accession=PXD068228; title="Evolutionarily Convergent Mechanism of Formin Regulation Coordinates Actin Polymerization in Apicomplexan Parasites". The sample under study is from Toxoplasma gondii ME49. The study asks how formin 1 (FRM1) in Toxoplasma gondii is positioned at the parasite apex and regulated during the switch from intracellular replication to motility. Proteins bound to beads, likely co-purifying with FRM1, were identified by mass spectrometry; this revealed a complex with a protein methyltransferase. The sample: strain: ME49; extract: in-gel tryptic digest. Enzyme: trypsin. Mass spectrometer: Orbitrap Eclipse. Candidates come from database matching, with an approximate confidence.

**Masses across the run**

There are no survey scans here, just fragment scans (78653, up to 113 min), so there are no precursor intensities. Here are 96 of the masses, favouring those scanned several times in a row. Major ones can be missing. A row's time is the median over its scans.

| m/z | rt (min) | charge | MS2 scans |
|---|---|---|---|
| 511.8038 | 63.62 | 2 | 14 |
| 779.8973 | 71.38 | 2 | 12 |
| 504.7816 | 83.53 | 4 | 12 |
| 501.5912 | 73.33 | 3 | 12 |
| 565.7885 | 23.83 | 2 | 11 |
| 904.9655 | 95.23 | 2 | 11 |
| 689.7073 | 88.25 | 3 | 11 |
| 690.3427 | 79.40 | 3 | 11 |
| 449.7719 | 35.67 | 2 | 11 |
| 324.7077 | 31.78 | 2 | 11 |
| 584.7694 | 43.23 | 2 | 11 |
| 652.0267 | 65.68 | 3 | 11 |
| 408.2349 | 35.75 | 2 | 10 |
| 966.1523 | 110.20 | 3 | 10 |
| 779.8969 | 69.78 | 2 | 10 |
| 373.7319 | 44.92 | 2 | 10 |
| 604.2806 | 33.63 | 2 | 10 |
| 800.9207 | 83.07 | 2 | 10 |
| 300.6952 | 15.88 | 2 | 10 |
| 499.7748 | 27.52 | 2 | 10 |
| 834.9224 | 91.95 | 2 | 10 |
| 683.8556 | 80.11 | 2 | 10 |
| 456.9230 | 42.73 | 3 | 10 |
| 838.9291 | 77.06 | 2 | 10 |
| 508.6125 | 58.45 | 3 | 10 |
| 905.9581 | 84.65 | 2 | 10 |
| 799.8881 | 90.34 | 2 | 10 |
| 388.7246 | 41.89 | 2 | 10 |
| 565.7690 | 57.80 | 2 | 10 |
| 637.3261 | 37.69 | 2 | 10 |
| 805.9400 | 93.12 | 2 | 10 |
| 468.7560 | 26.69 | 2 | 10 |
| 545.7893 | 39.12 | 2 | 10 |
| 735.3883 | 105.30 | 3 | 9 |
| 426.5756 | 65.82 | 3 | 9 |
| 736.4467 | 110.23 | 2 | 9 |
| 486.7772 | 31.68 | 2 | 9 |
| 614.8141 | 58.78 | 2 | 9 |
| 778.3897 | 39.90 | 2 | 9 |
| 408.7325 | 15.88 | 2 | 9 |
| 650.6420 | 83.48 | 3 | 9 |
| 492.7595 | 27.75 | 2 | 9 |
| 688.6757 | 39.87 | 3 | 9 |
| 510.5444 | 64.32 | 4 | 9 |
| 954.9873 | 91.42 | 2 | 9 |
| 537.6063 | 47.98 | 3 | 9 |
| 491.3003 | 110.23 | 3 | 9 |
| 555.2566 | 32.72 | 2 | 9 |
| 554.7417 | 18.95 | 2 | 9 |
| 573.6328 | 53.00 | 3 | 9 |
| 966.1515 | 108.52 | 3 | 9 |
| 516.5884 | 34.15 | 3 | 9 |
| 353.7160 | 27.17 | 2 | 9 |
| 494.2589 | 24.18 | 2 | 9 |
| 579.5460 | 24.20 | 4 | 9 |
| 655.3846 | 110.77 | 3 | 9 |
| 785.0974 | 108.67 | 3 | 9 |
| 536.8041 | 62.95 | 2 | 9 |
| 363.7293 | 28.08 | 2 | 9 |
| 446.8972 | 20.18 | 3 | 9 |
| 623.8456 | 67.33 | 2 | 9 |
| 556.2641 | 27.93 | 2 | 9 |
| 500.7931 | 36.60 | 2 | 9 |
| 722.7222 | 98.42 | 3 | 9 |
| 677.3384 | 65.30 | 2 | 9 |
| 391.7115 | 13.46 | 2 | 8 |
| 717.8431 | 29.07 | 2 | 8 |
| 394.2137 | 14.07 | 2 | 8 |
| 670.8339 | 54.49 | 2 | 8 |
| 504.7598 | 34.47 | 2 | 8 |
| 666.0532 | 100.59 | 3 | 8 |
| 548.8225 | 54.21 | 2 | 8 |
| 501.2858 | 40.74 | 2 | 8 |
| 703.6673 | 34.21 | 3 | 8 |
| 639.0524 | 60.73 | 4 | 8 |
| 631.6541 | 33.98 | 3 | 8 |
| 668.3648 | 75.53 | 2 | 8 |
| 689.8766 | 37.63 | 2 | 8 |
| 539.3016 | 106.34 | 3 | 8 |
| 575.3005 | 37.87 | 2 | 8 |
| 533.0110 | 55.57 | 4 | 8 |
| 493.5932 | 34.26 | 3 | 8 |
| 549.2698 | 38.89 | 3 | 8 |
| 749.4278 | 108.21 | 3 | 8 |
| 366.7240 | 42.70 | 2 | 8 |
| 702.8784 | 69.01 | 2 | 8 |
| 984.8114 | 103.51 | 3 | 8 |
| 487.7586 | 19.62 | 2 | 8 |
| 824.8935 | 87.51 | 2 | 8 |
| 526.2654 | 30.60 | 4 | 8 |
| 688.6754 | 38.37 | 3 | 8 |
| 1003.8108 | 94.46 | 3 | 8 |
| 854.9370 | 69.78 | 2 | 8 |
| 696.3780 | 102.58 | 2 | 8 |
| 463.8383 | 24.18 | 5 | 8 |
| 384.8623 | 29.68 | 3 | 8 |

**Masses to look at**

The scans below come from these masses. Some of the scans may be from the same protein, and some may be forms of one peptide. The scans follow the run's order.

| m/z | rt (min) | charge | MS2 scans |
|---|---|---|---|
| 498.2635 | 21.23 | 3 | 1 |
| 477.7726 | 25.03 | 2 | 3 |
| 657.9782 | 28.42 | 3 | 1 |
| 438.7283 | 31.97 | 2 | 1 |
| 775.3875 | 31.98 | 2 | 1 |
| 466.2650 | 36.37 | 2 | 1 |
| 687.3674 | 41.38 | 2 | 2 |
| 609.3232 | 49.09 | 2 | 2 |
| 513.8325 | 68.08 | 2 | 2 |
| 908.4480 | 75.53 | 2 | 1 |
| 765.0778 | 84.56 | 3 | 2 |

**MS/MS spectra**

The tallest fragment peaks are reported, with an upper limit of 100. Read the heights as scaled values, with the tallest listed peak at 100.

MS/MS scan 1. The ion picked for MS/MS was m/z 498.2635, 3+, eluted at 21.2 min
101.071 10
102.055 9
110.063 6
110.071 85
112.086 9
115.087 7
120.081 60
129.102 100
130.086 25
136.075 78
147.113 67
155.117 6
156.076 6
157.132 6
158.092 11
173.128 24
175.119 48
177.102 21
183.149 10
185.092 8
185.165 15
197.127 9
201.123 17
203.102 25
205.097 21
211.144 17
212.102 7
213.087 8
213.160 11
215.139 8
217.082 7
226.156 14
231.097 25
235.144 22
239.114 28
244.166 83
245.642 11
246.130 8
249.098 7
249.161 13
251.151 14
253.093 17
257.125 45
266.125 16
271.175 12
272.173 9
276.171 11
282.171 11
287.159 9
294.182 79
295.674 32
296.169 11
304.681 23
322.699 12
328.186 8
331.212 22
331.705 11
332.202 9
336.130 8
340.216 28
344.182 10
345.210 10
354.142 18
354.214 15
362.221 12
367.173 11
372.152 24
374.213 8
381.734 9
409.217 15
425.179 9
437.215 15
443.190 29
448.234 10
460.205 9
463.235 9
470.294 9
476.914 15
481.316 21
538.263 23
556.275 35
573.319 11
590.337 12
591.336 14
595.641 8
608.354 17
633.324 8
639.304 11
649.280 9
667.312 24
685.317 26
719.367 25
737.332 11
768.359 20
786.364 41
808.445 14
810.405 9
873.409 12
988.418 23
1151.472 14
Call: KIHQTVTELADHT (firm, 99%)
Protein: Uncharacterized protein (TGME49_227000, S8F125)
Peak annotations:
y(2)+ 257.125
y(3)+ 372.152
y(4)+ 443.190
y(5)+ 556.275
y(6)+ 685.317
y(7)+ 786.364
b(5)+ 608.354
b(5)++ 304.681
b(6)++ 354.214
y(1)-H2O+ 102.055
y(2)-H2O+ 239.114
y(3)-H2O+ 354.142
y(4)-H2O+ 425.179
y(5)-H2O+ 538.263
y(6)-H2O+ 667.312
y(7)-H2O+ 768.359
b(3)-NH3+ 362.221
b(4)-NH3++ 245.642
b(5)-H2O+ 590.337
b(5)-H2O++ 295.674
b(5)-NH3++ 296.169
b(6)-H2O++ 345.210
internal TEL 344.182
internal HQT 367.173
internal LADH 437.215
immonium Q 101.071
immonium H 110.071

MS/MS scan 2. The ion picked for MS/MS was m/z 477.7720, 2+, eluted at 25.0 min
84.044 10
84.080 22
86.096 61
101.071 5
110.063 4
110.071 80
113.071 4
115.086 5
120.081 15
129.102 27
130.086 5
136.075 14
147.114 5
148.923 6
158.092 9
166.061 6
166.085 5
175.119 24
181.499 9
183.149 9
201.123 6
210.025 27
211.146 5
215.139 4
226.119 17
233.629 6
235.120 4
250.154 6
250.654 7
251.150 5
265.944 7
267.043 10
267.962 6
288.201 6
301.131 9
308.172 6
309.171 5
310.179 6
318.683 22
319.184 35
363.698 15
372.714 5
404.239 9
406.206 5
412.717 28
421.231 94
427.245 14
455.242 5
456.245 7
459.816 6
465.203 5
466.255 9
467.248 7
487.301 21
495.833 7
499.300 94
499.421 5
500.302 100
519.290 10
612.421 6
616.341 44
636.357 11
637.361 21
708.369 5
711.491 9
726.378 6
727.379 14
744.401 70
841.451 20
Call: LPQEAQIR (firm, 99%)
Protein: Uncharacterized protein (TGME49_227000, S8F125)
Peak annotations:
y(1)+ 175.119
y(2)+ 288.201
y(4)+ 487.301
y(5)+ 616.341
y(6)+ 744.401
y(7)+ 841.451
y(7)++ 421.231
b(2)+ 211.146
y(1)-NH3+ 158.092
y(6)-NH3+ 727.379
y(6)-H2O++ 363.698
y(7)-NH3++ 412.717
a(2)+ 183.149
immonium E-H2O 84.044
immonium L/I 86.096
immonium Q 101.071

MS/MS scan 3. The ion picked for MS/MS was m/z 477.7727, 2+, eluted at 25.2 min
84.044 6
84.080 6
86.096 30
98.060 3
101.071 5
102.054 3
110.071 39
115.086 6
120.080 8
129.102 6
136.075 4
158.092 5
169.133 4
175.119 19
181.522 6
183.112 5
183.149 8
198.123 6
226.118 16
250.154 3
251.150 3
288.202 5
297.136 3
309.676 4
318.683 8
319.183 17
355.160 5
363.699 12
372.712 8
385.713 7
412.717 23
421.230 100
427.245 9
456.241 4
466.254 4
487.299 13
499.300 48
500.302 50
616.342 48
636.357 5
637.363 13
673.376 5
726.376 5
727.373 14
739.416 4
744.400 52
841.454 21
Same precursor as scan 2 and at about the same time. The peaks in common include scan 2's y(1)+, y(2)+, y(4)+, y(5)+, y(6)+, y(7)+ and y(7)++.
Call: LPQEAQIR (firm, 99%)
Protein: Uncharacterized protein (TGME49_227000, S8F125)
Peak annotations:
y(1)+ 175.119
y(2)+ 288.202
y(4)+ 487.299
y(5)+ 616.342
y(6)+ 744.400
y(7)+ 841.454
y(7)++ 421.230
y(1)-NH3+ 158.092
y(6)-NH3+ 727.373
y(6)-H2O++ 363.699
y(7)-NH3++ 412.717
a(2)+ 183.149
internal PQ-CO 198.123
internal PQ 226.118
internal PQE 355.160
immonium E-H2O 84.044
immonium L/I 86.096
immonium Q 101.071
immonium E 102.054

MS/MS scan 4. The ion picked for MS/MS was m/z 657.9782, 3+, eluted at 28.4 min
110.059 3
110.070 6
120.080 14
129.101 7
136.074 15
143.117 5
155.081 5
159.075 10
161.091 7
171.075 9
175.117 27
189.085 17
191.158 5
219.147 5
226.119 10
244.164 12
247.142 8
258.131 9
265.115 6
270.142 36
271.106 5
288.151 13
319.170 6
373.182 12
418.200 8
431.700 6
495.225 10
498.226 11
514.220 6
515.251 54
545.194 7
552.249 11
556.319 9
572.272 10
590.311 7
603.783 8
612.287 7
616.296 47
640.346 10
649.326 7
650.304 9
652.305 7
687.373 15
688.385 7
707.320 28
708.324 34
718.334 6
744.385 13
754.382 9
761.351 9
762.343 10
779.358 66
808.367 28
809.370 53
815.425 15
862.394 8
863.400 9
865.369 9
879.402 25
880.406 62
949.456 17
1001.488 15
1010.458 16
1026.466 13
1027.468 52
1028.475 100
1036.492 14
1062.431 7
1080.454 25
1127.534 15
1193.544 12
Call: TGAQHGPSEASGLYTPQDR (firm, 99%)
Protein: Uncharacterized protein (TGME49_227000, S8F125)
Peak annotations:
y(1)+ 175.117
y(3)+ 418.200
y(4)+ 515.251
y(4)++ 258.131
y(5)+ 616.296
y(6)+ 779.358
y(8)+ 949.456
y(9)+ 1036.492
b(2)+ 159.075
b(5)+ 495.225
b(6)+ 552.249
b(9)+ 865.369
b(12)+ 1080.454
b(13)+ 1193.544
y(4)-NH3+ 498.226
y(6)-H2O+ 761.351
y(6)-NH3+ 762.343
immonium H 110.070
immonium Y 136.074

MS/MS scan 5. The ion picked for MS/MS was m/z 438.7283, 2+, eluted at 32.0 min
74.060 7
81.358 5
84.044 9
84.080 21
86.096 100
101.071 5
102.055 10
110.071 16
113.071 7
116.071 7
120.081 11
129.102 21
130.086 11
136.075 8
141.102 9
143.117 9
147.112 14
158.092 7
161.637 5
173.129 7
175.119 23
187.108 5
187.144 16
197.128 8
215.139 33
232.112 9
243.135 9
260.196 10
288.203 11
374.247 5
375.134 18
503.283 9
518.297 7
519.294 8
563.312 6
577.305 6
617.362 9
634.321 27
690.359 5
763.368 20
Call: LEMENLK (firm, 99%)
Protein: Uncharacterized protein (TGME49_227000, S8F125)
Peak annotations:
y(1)+ 147.112
y(2)+ 260.196
y(3)+ 374.247
y(4)+ 503.283
y(5)+ 634.321
y(6)+ 763.368
b(2)+ 243.135
y(1)-H2O+ 129.102
y(1)-NH3+ 130.086
a(2)+ 215.139
internal MEN 375.134
immonium E-H2O 84.044
immonium K-NH3 84.080
immonium L/I 86.096
immonium E 102.055

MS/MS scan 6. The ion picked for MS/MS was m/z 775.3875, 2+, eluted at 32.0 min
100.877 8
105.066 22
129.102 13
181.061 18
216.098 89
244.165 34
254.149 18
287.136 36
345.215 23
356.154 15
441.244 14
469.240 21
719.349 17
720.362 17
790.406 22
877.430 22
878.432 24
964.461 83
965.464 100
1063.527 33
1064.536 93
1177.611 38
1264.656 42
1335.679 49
Call: SQASLVSSASASETPK (firm, 99%)
Protein: Uncharacterized protein (TGME49_227000, S8F125)
Peak annotations:
y(2)+ 244.165
y(3)+ 345.215
y(8)+ 790.406
y(9)+ 877.430
y(10)+ 964.461
y(11)+ 1063.527
b(2)+ 216.098
b(3)+ 287.136
y(1)-H2O+ 129.102
b(4)-H2O+ 356.154
b(5)-H2O+ 469.240
y(9)+ 13C 878.432
y(10)+ 13C 965.464

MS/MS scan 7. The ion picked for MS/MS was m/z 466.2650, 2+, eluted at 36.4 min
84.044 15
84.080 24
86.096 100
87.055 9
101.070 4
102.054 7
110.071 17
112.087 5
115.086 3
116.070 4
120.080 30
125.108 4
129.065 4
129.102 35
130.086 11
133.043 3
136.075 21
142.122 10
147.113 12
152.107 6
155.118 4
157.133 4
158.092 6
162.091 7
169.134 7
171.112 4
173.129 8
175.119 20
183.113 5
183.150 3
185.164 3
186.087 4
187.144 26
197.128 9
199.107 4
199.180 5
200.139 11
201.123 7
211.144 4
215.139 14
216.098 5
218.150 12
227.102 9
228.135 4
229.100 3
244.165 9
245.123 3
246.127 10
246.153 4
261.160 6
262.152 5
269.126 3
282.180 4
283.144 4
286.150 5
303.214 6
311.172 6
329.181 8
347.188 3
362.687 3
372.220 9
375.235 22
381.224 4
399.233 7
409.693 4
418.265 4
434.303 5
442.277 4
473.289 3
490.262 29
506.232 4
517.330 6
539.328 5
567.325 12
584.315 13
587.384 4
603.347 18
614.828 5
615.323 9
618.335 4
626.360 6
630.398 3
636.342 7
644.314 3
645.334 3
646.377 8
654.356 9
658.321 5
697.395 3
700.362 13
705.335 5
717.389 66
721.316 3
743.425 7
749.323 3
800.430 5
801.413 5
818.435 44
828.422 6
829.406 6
Call: LTNIDLSR (firm, 99%)
Protein: Uncharacterized protein (TGME49_227000, S8F125)
Peak annotations:
y(1)+ 175.119
y(2)+ 262.152
y(3)+ 375.235
y(4)+ 490.262
y(5)+ 603.347
y(6)+ 717.389
y(7)+ 818.435
b(2)+ 215.139
b(3)+ 329.181
y(1)-NH3+ 158.092
y(2)-NH3+ 245.123
y(6)-NH3+ 700.362
y(7)-H2O+ 800.430
y(7)-NH3+ 801.413
b(2)-H2O+ 197.128
b(3)-H2O+ 311.172
a(2)+ 187.144
internal LS-CO 173.129
internal LS-H2O 183.113
internal NI-CO 200.139
internal LS 201.123
internal TN 216.098
internal NI 228.135
immonium L/I 86.096
immonium N 87.055
immonium R-NH3 112.087

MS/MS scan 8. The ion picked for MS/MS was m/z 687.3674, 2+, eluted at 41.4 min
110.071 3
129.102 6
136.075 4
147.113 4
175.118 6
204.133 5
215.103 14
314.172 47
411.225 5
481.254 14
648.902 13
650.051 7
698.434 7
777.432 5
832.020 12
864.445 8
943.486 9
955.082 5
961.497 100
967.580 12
Call: VDVVPSQTGSSLGK (good, 90%)
Protein: Uncharacterized protein (TGME49_227000, S8F125)
Peak annotations:
y(1)+ 147.113
y(2)+ 204.133
y(9)+ 864.445
y(10)+ 961.497
y(10)++ 481.254
b(2)+ 215.103
b(3)+ 314.172
y(1)-H2O+ 129.102
y(10)-H2O+ 943.486
internal DVVP 411.225

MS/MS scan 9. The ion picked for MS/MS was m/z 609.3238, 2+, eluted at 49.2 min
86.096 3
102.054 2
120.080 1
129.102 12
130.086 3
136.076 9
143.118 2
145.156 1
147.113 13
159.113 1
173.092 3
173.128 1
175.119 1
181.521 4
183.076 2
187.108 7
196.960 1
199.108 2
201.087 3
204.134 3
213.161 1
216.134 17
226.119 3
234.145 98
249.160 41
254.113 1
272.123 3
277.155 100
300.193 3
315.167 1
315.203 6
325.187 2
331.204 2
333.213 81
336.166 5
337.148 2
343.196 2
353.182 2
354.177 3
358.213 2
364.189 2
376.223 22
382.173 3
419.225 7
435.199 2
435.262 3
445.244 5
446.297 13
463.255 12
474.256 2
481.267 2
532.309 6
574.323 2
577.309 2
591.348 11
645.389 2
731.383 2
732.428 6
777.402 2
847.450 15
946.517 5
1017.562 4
Call: EAAVDSLISQGK (firm, 99%)
Protein: Uncharacterized protein (TGME49_227000, S8F125)
Peak annotations:
y(1)+ 147.113
y(2)+ 204.134
y(4)+ 419.225
y(5)+ 532.309
y(6)+ 645.389
y(7)+ 732.428
y(8)+ 847.450
y(9)+ 946.517
y(10)+ 1017.562
b(2)+ 201.087
b(3)+ 272.123
y(1)-H2O+ 129.102
y(1)-NH3+ 130.086
y(2)-NH3+ 187.108
y(3)-NH3+ 315.167
b(2)-H2O+ 183.076
b(3)-H2O+ 254.113
b(4)-H2O+ 353.182
a(1)+ 102.054
a(2)+ 173.092
immonium L/I 86.096

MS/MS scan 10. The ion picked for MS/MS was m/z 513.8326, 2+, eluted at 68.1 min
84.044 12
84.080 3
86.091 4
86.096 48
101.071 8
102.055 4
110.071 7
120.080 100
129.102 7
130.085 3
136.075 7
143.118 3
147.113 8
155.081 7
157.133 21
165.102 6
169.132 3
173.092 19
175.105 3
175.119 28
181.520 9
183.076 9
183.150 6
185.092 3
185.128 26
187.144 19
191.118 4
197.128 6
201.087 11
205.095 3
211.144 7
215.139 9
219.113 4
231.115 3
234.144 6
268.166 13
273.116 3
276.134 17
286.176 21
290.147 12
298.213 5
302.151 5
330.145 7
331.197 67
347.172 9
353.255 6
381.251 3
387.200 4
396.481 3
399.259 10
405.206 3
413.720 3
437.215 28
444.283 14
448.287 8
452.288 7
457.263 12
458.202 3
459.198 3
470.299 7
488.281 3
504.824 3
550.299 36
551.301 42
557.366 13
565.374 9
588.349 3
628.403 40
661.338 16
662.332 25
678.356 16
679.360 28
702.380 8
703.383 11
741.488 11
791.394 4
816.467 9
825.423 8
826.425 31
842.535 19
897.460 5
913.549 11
Call: LATLAIIPSK (firm, 99%)
Protein: Uncharacterized protein (TGME49_227000, S8F125)
Peak annotations:
y(1)+ 147.113
y(2)+ 234.144
y(3)+ 331.197
y(4)+ 444.283
y(5)+ 557.366
y(6)+ 628.403
y(7)+ 741.488
y(8)+ 842.535
b(2)+ 185.128
b(3)+ 286.176
b(4)+ 399.259
b(5)+ 470.299
y(1)-H2O+ 129.102
y(1)-NH3+ 130.085
y(9)-H2O++ 448.287
b(3)-H2O+ 268.166
b(4)-H2O+ 381.251
b(5)-H2O+ 452.288
b(6)-H2O+ 565.374
a(2)+ 157.133
precursor-H2O++ 504.824
internal LAI 298.213
immonium K-NH3 84.080
immonium L/I 86.096

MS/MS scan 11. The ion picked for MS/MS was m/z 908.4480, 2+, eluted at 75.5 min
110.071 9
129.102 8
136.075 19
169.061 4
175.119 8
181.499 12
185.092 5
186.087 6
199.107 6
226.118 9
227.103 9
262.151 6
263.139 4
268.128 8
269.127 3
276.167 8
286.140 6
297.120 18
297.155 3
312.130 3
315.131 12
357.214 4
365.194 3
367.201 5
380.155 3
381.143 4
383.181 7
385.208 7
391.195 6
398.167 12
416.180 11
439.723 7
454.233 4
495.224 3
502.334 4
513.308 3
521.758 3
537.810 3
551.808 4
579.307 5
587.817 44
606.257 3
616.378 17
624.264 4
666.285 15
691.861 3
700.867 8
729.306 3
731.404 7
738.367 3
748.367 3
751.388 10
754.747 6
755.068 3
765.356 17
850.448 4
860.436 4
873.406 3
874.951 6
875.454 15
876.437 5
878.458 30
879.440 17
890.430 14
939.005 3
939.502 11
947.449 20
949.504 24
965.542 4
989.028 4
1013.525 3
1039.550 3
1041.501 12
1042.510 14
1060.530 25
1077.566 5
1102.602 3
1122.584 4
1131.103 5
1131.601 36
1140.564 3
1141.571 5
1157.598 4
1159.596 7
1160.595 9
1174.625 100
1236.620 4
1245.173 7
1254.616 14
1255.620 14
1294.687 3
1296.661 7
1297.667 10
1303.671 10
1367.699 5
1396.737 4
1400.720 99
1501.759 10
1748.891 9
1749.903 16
Call: EGQTPEPQAFDNLITR (firm, 99%)
Protein: Uncharacterized protein (TGME49_227000, S8F125)
Peak annotations:
y(1)+ 175.119
y(2)+ 276.167
y(4)+ 502.334
y(5)+ 616.378
y(6)+ 731.404
y(8)+ 949.504
y(9)+ 1077.566
y(10)+ 1174.625
y(10)++ 587.817
y(11)+ 1303.671
y(12)+ 1400.720
y(12)++ 700.867
y(13)+ 1501.759
y(13)++ 751.388
b(3)+ 315.131
b(4)+ 416.180
y(9)-NH3+ 1060.530
y(10)-NH3+ 1157.598
y(10)-NH3++ 579.307
y(12)-H2O++ 691.861
b(2)-H2O+ 169.061
b(3)-H2O+ 297.120
b(4)-H2O+ 398.167
b(5)-H2O+ 495.224
b(6)-H2O+ 624.264
internal GQ 186.087
internal TP 199.107
internal PQ 226.118
internal PE 227.103
internal PQA 297.155
Likely co-fragmented peptide: HSSPQEVLYVGGIPSTVKPQQVHVLGPTVSDESR (4+), giving y(2)+ 262.151, b(3)+ 312.130, y(3)+ 391.195, b(6)+ 666.285, b(7)+ 765.356, y(9)+ 947.449, b(9)+ 1041.501, b(10)+ 1140.564, y(11)+ 1159.596, b(12)+ 1254.616, y(12)+ 1296.661, b(13)+ 1367.699, y(16)+ 1748.891

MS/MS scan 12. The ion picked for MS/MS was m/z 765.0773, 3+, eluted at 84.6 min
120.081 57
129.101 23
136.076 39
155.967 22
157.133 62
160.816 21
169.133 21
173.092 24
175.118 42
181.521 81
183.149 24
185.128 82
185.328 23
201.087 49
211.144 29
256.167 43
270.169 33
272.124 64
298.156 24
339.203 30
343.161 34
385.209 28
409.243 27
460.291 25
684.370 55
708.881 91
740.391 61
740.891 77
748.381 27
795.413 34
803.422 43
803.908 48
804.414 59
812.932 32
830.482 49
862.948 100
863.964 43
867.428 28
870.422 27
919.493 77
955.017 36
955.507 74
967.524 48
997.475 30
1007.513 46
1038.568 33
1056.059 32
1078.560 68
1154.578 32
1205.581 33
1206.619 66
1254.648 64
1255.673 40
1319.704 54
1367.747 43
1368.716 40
Call: LAAEALTQQLTDAHQEIATLR (firm, 99%)
Protein: Uncharacterized protein (TGME49_227000, S8F125)
Peak annotations:
y(1)+ 175.118
y(4)+ 460.291
y(7)+ 830.482
y(8)+ 967.524
y(9)+ 1038.568
y(11)+ 1254.648
y(12)+ 1367.747
y(12)++ 684.370
y(15)++ 862.948
y(16)++ 919.493
y(17)++ 955.017
b(2)+ 185.128
b(3)+ 256.167
b(4)+ 385.209
b(12)+ 1255.673
y(14)-H2O++ 803.422
y(14)-NH3++ 803.908
a(2)+ 157.133
internal AAE 272.124
internal AAEA 343.161
y(14)-NH3++ 13C 804.414

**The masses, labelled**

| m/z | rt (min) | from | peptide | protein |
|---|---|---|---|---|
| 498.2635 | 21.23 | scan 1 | KIHQTVTELADHT | Uncharacterized protein (S8F125) |
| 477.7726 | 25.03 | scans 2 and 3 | LPQEAQIR | Uncharacterized protein (S8F125) |
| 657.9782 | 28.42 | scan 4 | TGAQHGPSEASGLYTPQDR | Uncharacterized protein (S8F125) |
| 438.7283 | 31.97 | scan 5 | LEMENLK | Uncharacterized protein (S8F125) |
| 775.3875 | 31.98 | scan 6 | SQASLVSSASASETPK | Uncharacterized protein (S8F125) |
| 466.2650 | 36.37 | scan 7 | LTNIDLSR | Uncharacterized protein (S8F125) |
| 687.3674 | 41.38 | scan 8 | VDVVPSQTGSSLGK | Uncharacterized protein (S8F125) |
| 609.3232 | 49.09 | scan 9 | EAAVDSLISQGK | Uncharacterized protein (S8F125) |
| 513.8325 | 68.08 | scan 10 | LATLAIIPSK | Uncharacterized protein (S8F125) |
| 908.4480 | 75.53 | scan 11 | EGQTPEPQAFDNLITR | Uncharacterized protein (S8F125) |
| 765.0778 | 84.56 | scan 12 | LAAEALTQQLTDAHQEIATLR | Uncharacterized protein (S8F125) |

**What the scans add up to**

- Scans 1, 2, 3, 4, 5, 6, 7, 8, 9, 10, 11 and 12: 11 peptides of Uncharacterized protein (TGME49_227000, S8F125). These scans cover residues 290-316, 378-387, 490-503, 511-526, 564-571, 616-636, 669-680, 807-813, 1023-1038 and 1070-1082 of its 1082 residues.